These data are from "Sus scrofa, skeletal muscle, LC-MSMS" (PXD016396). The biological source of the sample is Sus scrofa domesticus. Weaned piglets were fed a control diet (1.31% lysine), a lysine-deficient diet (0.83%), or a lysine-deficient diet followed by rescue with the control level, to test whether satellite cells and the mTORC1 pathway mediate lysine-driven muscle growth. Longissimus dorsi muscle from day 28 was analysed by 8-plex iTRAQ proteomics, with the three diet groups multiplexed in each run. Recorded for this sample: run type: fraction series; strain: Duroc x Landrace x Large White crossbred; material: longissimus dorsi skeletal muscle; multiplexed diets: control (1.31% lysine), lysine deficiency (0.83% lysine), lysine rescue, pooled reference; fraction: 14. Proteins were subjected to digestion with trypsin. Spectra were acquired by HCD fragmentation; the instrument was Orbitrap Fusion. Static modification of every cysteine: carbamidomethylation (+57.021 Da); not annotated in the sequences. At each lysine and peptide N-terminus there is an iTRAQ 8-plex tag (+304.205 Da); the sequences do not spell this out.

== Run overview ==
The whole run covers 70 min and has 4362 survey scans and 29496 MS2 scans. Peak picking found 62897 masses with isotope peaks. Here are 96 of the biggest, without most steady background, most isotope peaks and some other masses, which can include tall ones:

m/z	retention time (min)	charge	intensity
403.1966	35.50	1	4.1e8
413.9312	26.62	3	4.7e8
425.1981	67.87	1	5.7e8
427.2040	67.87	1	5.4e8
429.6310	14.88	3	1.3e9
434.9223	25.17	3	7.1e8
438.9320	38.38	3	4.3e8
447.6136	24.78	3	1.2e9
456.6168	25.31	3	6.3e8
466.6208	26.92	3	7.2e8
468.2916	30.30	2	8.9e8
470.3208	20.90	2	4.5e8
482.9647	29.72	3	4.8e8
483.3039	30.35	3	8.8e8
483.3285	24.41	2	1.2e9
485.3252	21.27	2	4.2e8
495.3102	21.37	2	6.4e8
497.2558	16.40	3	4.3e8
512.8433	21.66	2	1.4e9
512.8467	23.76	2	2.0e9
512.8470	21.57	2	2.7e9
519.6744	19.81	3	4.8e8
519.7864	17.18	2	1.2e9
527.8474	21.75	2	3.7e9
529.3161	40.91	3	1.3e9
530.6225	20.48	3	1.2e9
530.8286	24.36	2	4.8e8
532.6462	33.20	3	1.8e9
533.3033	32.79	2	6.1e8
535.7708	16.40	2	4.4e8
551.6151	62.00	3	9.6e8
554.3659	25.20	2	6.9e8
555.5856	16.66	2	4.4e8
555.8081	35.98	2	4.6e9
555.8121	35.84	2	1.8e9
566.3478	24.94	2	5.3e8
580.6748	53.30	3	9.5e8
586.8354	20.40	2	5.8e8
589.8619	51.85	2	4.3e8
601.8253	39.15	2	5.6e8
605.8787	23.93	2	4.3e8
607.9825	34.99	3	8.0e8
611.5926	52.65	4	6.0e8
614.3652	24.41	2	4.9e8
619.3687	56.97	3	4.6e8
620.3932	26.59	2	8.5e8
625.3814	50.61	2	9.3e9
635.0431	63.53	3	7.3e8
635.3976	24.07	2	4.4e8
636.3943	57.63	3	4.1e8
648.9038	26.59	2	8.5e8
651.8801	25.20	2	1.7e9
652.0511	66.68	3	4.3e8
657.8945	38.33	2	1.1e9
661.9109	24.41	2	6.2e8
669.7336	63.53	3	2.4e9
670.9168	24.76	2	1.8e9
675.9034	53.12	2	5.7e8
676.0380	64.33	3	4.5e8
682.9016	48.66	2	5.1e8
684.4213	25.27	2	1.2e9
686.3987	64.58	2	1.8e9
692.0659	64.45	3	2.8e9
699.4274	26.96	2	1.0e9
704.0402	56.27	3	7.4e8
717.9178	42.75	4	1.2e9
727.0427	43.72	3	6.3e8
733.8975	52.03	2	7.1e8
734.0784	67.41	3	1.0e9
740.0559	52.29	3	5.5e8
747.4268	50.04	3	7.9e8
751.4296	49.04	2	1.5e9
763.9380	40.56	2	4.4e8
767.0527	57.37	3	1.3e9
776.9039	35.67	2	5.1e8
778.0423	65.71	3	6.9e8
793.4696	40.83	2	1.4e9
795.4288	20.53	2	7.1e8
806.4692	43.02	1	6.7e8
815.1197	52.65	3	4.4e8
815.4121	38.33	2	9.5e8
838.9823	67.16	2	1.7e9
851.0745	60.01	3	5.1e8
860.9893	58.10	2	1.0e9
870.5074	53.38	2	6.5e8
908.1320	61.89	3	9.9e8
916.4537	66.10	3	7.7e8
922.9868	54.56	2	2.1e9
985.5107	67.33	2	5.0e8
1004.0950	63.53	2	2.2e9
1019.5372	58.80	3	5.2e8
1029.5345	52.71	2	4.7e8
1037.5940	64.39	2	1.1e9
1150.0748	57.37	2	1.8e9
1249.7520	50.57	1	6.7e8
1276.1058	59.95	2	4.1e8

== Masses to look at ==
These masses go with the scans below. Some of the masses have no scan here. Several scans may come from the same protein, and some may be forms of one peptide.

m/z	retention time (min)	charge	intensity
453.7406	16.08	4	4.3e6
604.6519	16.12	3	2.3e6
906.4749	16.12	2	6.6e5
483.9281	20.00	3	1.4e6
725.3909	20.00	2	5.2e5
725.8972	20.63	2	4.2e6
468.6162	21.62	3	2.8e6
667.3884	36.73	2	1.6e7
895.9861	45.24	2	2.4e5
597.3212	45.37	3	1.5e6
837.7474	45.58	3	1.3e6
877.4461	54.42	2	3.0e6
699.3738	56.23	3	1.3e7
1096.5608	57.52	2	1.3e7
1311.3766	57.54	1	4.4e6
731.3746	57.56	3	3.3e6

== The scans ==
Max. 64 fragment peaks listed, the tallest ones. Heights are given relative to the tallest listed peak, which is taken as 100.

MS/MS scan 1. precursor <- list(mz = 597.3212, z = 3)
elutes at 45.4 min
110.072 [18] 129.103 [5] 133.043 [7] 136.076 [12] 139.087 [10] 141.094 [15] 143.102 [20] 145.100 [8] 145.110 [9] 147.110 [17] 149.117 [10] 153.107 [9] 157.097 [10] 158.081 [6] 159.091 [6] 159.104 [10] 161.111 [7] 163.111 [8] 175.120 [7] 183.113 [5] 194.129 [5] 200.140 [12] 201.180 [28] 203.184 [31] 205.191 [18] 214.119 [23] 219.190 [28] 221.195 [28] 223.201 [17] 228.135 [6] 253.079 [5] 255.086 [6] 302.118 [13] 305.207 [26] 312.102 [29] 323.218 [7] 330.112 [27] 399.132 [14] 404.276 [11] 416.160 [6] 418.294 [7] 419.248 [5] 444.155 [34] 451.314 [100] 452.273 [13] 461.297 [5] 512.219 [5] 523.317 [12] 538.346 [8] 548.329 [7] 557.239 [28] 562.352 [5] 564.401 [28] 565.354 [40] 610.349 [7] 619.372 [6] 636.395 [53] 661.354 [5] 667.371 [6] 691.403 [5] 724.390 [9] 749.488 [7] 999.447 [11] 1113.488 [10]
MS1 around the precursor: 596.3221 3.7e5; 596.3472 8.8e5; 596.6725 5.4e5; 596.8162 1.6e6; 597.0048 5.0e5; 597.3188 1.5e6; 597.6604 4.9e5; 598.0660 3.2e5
Top hit: FASGGCDNLIK [very likely, 90%]
From: Protein SEC13 homolog (SEC13, A0A8W4FIU8)
Fragment matches: 133.043 immonium C(cam), 451.314 y1, 523.317 b2, 564.401 y2, 610.349 b3, 667.371 b4, 724.390 b5, 999.447 b7, 1113.488 b8

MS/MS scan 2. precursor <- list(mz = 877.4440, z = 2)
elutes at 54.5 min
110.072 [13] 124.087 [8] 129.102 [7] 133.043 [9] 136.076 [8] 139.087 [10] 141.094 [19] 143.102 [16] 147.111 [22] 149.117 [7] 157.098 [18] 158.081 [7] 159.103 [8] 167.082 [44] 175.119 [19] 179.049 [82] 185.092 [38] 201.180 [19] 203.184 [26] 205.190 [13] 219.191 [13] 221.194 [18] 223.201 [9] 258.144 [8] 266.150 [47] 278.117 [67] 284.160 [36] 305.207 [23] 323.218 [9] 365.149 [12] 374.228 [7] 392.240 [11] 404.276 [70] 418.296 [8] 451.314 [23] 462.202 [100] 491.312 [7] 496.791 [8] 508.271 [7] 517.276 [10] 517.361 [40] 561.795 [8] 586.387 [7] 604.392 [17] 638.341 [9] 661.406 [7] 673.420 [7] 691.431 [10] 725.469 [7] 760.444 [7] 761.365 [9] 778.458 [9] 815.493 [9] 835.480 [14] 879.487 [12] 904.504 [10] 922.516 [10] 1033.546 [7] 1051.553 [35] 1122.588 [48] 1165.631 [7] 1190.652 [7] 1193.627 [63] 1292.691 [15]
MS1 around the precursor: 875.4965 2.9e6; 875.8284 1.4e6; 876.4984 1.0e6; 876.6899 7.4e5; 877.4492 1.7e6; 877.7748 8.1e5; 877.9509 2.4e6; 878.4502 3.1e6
Top hit: VLSSSGSEAAVPSVC [near certain, 99%]
From: Plectin (A0A8D0NHE9)
Fragment matches: 133.043 immonium C(cam), 157.098 int. PS-CO, 167.082 int. PS-H2O, 179.049 y1, 185.092 int. PS, 266.150 int. VPS-H2O, 278.117 y2, 284.160 int. VPS, 365.149 y3, 404.276 b1, 462.202 y4, 517.361 b2, 586.387 b3-H2O, 604.392 b3, 673.420 b4-H2O, 691.431 b4, 760.444 b5-H2O, 778.458 b5, 835.480 b6, 904.504 b7-H2O, 922.516 b7, 1033.546 b8-H2O, 1051.553 b8, 1122.588 b9, 1165.631 a10, 1193.627 b10, 1292.691 b11

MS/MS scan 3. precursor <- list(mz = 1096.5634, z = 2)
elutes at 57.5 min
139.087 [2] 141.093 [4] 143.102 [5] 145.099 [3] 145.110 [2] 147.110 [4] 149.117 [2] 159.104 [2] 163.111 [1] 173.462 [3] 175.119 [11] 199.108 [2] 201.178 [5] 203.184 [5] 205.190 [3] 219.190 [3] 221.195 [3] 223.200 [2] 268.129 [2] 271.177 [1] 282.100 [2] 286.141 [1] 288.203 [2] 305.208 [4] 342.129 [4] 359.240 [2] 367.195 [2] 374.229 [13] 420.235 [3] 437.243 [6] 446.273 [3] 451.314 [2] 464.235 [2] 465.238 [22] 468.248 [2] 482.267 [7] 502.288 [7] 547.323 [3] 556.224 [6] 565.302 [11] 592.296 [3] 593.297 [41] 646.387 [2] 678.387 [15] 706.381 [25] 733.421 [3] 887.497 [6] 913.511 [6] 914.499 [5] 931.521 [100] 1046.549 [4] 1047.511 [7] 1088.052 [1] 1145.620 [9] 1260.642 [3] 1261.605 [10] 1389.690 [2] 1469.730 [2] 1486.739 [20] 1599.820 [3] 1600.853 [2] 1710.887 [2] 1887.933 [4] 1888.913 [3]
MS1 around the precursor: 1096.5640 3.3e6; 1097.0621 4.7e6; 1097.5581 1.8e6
Top hit: CQLPEDVDPTSVTSALR [near certain, 99%]
From: Heat shock protein beta-7 (HSPB7, A0A8W4FRH2)
Fragment matches: 175.119 y1, 199.108 int. PT, 268.129 int. PTS-H2O, 271.177 y2-NH3, 286.141 int. PTS, 288.203 y2, 342.129 int. PED, 359.240 y3, 437.243 a1, 446.273 y4, 465.238 b1, 468.248 int. QLPE, 547.323 y5, 556.224 int. PEDVD, 565.302 a2, 593.297 b2, 646.387 y6, 678.387 a3, 706.381 b3, 733.421 y7, 913.511 y9-H2O, 914.499 y9-NH3, 931.521 y9, 1046.549 y10, 1047.511 b6, 1088.052 p-NH3++, 1145.620 y11, 1260.642 y12, 1261.605 b8, 1389.690 y13, 1469.730 y14-NH3, 1486.739 y14, 1599.820 y15

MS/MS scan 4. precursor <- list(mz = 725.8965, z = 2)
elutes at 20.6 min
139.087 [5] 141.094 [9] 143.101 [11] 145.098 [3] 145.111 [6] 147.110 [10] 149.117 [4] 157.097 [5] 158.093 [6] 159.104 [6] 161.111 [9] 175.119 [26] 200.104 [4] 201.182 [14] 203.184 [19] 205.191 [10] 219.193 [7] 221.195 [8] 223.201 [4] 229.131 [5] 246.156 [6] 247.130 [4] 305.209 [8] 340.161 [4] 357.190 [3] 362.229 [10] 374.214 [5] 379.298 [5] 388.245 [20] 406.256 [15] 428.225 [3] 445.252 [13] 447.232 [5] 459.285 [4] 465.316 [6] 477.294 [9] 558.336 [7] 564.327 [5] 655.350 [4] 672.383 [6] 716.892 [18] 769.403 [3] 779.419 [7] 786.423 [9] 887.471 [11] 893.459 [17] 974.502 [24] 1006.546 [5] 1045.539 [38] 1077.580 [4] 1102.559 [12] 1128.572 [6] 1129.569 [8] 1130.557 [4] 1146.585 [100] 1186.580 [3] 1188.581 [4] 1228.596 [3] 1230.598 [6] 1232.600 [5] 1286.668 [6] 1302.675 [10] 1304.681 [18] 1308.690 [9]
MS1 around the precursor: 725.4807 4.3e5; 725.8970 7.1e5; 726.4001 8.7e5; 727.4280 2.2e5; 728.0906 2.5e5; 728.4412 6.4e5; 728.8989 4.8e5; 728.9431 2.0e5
Top hit: TASTNNIAQAR [near certain, 99%]
From: Guanine nucleotide-binding protein subunit gamma (GNG12, B9TRW9)
Fragment matches: 158.093 y1-NH3, 175.119 y1, 229.131 y2-NH3, 246.156 y2, 357.190 y3-NH3, 374.214 y3, 406.256 b1, 428.225 y4-NH3, 445.252 y4, 459.285 b2-H2O, 477.294 b2, 558.336 y5, 564.327 b3, 655.350 y6-NH3, 672.383 y6, 716.892 p-H2O++, 769.403 y7-NH3, 779.419 b5, 786.423 y7, 887.471 y8, 893.459 b6, 974.502 y9, 1006.546 b7, 1045.539 y10, 1077.580 b8

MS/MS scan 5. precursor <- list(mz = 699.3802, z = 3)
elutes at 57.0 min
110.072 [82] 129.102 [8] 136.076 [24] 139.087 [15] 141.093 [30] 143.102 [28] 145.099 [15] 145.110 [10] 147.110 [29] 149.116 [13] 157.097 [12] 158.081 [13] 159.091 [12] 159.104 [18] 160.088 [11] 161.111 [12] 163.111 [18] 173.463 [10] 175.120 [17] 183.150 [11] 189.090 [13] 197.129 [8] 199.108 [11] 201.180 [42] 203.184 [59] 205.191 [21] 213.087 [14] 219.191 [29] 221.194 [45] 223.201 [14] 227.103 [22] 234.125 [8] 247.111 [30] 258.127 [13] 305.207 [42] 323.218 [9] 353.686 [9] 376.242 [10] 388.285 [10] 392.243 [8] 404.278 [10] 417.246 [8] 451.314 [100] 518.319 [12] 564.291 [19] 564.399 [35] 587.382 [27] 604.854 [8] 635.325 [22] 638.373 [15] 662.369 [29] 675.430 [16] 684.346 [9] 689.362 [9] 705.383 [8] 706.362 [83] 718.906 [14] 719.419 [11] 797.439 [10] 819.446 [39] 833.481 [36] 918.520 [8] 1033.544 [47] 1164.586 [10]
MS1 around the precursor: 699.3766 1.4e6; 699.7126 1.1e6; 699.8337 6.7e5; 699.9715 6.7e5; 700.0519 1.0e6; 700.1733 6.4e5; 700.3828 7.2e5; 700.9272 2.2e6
Top hit: SGDAAIVDMVPGKPM [near certain, 99%]
From: Eukaryotic translation elongation factor 1 alpha 1 (EEF1A1, A0A4X1TYQ5)
Fragment matches: 247.111 y2, 392.243 b1, 417.246 y5++, 564.291 b3, 587.382 int. PGK, 635.325 b4, 706.362 b5, 819.446 b6, 833.481 y5, 918.520 b7, 1033.544 b8, 1164.586 b9

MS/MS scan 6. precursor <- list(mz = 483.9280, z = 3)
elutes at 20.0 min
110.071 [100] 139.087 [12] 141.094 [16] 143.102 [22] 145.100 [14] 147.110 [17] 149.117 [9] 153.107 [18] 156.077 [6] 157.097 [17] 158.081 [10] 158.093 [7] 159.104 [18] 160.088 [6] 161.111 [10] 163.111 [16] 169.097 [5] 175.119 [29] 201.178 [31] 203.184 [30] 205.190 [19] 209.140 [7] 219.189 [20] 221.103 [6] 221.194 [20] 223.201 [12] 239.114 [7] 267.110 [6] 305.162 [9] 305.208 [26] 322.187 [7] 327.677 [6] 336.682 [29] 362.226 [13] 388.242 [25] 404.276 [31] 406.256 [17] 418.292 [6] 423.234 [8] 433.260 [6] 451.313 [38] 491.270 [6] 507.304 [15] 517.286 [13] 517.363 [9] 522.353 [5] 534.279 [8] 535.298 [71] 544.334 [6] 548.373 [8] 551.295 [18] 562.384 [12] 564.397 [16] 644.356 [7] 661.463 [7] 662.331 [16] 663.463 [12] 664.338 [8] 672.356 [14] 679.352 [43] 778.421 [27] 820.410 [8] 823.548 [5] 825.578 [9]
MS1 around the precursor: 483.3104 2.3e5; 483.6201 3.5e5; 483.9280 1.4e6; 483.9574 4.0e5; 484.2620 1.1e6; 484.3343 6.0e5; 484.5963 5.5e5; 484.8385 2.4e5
Top hit: TEHVQQTFR [near certain, 99%]
From: Heat shock protein beta-7 (HSPB7, A0A8W4FRH2)
Fragment matches: 110.071 immonium H, 158.093 y1-NH3, 175.119 y1, 239.114 int. EH-CO, 267.110 int. EH, 305.162 y2-NH3, 322.187 y2, 327.677 b3-H2O++, 336.682 b3++, 406.256 b1, 423.234 y3, 507.304 a2, 517.286 b2-H2O, 535.298 b2, 551.295 y4, 644.356 a3, 662.331 y5-NH3, 672.356 b3, 679.352 y5, 778.421 y6

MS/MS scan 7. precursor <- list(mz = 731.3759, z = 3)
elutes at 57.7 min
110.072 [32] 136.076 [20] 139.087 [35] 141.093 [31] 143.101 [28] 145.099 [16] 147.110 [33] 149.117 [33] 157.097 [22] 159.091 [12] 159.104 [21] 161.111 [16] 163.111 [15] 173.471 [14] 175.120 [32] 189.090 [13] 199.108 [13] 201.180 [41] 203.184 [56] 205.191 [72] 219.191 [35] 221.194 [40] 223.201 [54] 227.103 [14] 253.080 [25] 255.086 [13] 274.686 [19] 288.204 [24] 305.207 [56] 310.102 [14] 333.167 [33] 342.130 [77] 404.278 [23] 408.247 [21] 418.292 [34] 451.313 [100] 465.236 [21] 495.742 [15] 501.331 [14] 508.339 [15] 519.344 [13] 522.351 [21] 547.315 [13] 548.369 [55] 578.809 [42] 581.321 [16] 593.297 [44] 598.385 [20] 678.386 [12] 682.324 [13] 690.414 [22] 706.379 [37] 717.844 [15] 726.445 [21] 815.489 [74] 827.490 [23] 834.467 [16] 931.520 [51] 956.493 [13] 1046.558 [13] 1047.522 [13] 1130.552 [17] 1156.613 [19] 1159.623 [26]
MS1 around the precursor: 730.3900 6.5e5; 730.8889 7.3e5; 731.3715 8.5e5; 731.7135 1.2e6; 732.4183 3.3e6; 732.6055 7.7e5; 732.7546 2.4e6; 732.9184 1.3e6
The same neutral mass as scan 3, at another charge and at about the same time. Recurring here: that scan's b2, b3, b6, y1, y2, y5, y9 and y10.
Top hit: CQLPEDVDPTSVTSALR [near certain, 99%]
From: Heat shock protein beta-7 (HSPB7, A0A8W4FRH2)
Fragment matches: 175.120 y1, 288.204 y2, 465.236 b1, 547.315 y5, 593.297 b2, 678.386 a3, 706.379 b3, 834.467 y8, 931.520 y9, 1046.558 y10, 1047.522 b6

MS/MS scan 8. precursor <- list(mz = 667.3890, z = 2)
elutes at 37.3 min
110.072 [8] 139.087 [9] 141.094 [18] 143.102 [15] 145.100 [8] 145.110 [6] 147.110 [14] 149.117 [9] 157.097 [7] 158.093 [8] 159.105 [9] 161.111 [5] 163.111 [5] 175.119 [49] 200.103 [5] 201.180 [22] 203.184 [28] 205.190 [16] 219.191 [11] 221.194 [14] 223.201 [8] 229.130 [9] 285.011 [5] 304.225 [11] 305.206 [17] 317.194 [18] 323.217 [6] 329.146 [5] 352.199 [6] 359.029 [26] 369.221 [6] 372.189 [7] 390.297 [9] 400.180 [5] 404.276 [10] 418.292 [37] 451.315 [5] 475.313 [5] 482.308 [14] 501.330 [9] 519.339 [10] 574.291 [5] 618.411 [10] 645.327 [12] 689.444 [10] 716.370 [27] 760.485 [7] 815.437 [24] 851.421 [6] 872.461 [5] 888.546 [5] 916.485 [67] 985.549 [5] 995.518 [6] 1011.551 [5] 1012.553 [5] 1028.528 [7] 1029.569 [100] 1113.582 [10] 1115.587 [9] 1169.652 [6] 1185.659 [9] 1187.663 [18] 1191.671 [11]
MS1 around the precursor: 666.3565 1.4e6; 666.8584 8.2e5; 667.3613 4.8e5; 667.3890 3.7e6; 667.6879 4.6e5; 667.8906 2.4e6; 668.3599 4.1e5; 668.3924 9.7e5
Top hit: LTVAAQEAAR [near certain, 99%]
From: Plectin (A0A8D0NHE9)
Fragment matches: 158.093 y1-NH3, 175.119 y1, 229.130 y2-NH3, 317.194 y3, 329.146 int. AQE, 390.297 a1, 400.180 int. AAQE, 418.292 b1, 501.330 b2-H2O, 519.339 b2, 574.291 y5, 618.411 b3, 645.327 y6, 689.444 b4, 716.370 y7, 760.485 b5, 815.437 y8, 888.546 b6, 916.485 y9

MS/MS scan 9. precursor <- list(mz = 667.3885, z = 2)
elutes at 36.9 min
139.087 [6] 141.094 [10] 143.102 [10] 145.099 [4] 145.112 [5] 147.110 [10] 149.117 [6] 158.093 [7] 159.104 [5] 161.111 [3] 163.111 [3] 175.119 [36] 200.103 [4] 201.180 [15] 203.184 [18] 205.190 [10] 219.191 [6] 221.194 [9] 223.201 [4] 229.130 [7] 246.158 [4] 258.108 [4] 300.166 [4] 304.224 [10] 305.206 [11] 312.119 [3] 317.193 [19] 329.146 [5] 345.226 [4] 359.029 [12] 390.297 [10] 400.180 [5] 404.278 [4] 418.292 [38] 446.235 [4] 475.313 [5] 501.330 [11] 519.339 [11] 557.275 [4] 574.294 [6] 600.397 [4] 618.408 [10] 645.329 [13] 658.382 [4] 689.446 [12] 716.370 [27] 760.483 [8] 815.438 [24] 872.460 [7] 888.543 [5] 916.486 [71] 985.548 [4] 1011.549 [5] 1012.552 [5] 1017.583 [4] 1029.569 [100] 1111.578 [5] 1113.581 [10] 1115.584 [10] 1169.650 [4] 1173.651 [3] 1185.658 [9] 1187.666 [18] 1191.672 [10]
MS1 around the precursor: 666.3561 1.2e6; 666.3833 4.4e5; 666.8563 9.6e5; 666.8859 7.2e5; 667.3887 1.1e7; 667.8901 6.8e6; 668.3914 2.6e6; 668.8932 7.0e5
The same precursor as scan 8 and at about the same time. Recurring here: that scan's b6, y1, y3, y5, y6, y7, y8 and y9.
Top hit: LTVAAQEAAR [near certain, 99%]
From: Plectin (A0A8D0NHE9)
Fragment matches: 158.093 y1-NH3, 175.119 y1, 200.103 int. AQ, 229.130 y2-NH3, 246.158 y2, 258.108 int. QE, 300.166 y3-NH3, 317.193 y3, 329.146 int. AQE, 390.297 a1, 400.180 int. AAQE, 418.292 b1, 446.235 y4, 501.330 b2-H2O, 519.339 b2, 557.275 y5-NH3, 574.294 y5, 600.397 b3-H2O, 618.408 b3, 645.329 y6, 658.382 p-H2O++, 689.446 b4, 716.370 y7, 760.483 b5, 815.438 y8, 888.543 b6, 916.486 y9, 1017.583 b7

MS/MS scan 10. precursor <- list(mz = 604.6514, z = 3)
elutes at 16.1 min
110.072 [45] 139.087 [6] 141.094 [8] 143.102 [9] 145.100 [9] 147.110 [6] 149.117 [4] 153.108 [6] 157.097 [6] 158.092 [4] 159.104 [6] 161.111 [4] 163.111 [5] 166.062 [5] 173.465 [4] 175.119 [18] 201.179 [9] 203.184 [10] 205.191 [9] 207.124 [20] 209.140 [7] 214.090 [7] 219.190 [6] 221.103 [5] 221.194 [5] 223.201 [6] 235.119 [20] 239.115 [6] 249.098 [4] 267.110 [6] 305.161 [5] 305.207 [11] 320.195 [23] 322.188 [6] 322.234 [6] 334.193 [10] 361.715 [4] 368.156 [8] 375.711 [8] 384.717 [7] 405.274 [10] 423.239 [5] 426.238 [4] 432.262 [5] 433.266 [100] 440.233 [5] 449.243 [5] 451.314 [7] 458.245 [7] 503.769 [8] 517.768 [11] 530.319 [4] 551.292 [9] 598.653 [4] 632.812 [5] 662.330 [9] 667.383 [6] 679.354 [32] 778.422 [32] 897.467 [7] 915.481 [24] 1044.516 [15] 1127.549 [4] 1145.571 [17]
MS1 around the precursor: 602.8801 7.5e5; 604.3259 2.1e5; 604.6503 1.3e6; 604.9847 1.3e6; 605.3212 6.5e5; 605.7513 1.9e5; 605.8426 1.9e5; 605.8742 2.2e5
Compared with scan 6, this peptide measures about 362.17 Da heavier. Recurring here: scan 6's y1, y2, y3, y4, y5 and y6. Moved by the same mass, divided by the ion's charge: scan 6's b2 to 897.467 (b5 here), b3++ to 517.768 (b6++ here).
Top hit: QPHTEHVQQTFR [near certain, 99%]
From: Heat shock protein beta-7 (HSPB7, A0A8W4FRH2)
Fragment matches: 110.072 immonium H, 158.092 y1-NH3, 175.119 y1, 207.124 int. PH-CO, 221.103 int. HT-H2O, 235.119 int. PH, 239.115 int. HT, 249.098 int. EH-H2O, 267.110 int. EH, 305.161 y2-NH3, 322.188 y2, 334.193 b3++, 368.156 int. HTE, 375.711 b4-H2O++, 384.717 b4++, 405.274 a1, 423.239 y3, 433.266 b1, 440.233 b5-H2O++, 449.243 b5++, 458.245 y7++, 517.768 b6++, 530.319 b2, 551.292 y4, 598.653 p-H2O+++, 632.812 y10-H2O++, 662.330 y5-NH3, 667.383 b3, 679.354 y5, 778.422 y6, 897.467 b5, 915.481 y7, 1044.516 y8, 1127.549 y9-H2O, 1145.571 y9

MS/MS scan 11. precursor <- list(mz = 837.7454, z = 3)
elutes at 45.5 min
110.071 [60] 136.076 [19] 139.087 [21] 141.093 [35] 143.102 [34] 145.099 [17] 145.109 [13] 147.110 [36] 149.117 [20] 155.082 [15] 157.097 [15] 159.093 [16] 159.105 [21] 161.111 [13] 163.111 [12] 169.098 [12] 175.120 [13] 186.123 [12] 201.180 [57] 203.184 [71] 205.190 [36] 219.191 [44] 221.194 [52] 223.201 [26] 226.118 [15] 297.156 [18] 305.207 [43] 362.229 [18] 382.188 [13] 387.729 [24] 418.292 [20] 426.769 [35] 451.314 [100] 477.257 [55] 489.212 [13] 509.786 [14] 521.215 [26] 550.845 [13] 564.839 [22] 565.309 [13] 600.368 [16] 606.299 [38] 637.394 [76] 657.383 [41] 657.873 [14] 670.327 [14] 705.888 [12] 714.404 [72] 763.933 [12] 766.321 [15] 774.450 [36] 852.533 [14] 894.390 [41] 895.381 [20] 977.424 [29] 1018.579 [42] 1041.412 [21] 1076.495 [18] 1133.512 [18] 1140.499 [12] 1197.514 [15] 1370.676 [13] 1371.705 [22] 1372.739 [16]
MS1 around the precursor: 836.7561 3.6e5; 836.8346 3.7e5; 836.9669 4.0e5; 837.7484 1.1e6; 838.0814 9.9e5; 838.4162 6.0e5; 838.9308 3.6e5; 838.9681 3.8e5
Top hit: GDECQM(ox)VGPAQPFHWK [near certain, 99%]
From: Plectin (A0A8D0NHE9)
Fragment matches: 110.071 immonium H, 159.093 immonium W, 226.118 int. GPA, 297.156 int. PAQ, 362.229 b1, 387.729 y3++, 451.314 y1, 477.257 b2, 509.786 y5++, 565.309 y6-NH3++, 606.299 b3, 637.394 y2, 657.873 y8++, 766.321 b4, 774.450 y3, 894.390 b5, 977.424 b6-CH4SO, 1018.579 y5, 1041.412 b6, 1076.495 b7-CH4SO, 1133.512 b8-CH4SO, 1140.499 b7, 1197.514 b8

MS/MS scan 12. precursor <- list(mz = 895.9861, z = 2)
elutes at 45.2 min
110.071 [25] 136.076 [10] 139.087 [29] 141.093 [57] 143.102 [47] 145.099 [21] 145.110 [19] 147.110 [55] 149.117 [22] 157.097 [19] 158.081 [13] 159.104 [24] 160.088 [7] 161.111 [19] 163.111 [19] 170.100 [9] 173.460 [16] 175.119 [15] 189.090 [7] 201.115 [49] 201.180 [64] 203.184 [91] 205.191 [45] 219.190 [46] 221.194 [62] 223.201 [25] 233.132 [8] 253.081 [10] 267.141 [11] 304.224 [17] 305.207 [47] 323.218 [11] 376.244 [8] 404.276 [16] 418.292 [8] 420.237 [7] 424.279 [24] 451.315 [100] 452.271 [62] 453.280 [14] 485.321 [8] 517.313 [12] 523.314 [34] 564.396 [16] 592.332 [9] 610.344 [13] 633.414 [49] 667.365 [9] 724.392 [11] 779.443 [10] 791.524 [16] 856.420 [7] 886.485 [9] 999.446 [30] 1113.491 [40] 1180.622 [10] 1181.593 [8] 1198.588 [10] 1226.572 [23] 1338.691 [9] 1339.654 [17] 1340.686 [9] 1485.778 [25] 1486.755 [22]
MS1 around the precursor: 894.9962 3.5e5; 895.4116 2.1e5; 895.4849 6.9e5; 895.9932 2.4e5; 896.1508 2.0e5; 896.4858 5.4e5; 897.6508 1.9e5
Top hit: FASGGCDNLIK picked at isotope +1 [near certain, 99%]
From: Protein SEC13 homolog (SEC13, A0A8W4FIU8)
Fragment matches: 424.279 a1, 451.315 y1, 523.314 b2, 564.396 y2, 592.332 b3-H2O, 610.344 b3, 667.365 b4, 724.392 b5, 791.524 y4, 886.485 p-H2O++, 999.446 b7, 1113.491 b8, 1180.622 y8, 1226.572 b9, 1338.691 y10, 1339.654 b10

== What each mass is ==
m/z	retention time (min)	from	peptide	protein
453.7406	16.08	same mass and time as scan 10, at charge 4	QPHTEHVQQTFR	HSPB7
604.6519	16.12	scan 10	QPHTEHVQQTFR	HSPB7
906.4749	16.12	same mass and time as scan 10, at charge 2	QPHTEHVQQTFR	HSPB7
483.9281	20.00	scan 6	TEHVQQTFR	HSPB7
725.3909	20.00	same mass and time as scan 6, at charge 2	TEHVQQTFR	HSPB7
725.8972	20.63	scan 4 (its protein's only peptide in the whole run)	TASTNNIAQAR	GNG12 (rests on one peptide)
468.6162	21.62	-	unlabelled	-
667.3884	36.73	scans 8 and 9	LTVAAQEAAR	Plectin (A0A8D0NHE9)
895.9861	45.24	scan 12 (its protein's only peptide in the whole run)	FASGGCDNLIK picked at isotope +1	SEC13 (rests on one peptide)
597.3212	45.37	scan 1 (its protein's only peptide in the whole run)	FASGGCDNLIK	SEC13 (rests on one peptide)
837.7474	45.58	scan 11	GDECQM(ox)VGPAQPFHWK	Plectin (A0A8D0NHE9)
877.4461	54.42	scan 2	VLSSSGSEAAVPSVC	Plectin (A0A8D0NHE9)
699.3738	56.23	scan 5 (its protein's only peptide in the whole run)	SGDAAIVDMVPGKPM	EEF1A1 (rests on one peptide)
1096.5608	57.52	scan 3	CQLPEDVDPTSVTSALR	HSPB7
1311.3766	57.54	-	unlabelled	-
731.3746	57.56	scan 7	CQLPEDVDPTSVTSALR	HSPB7

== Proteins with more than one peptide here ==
- Scans 2, 8, 9 and 11: 3 peptides of Plectin (A0A8D0NHE9). These scans cover residues 1587-1617 and 3045-3054 of its 5470 residues.
- Scans 3, 6, 7 and 10: 3 peptides of Heat shock protein beta-7 (HSPB7, A0A8W4FRH2). These scans cover residues 130-146 and 158-169 of its 174 residues.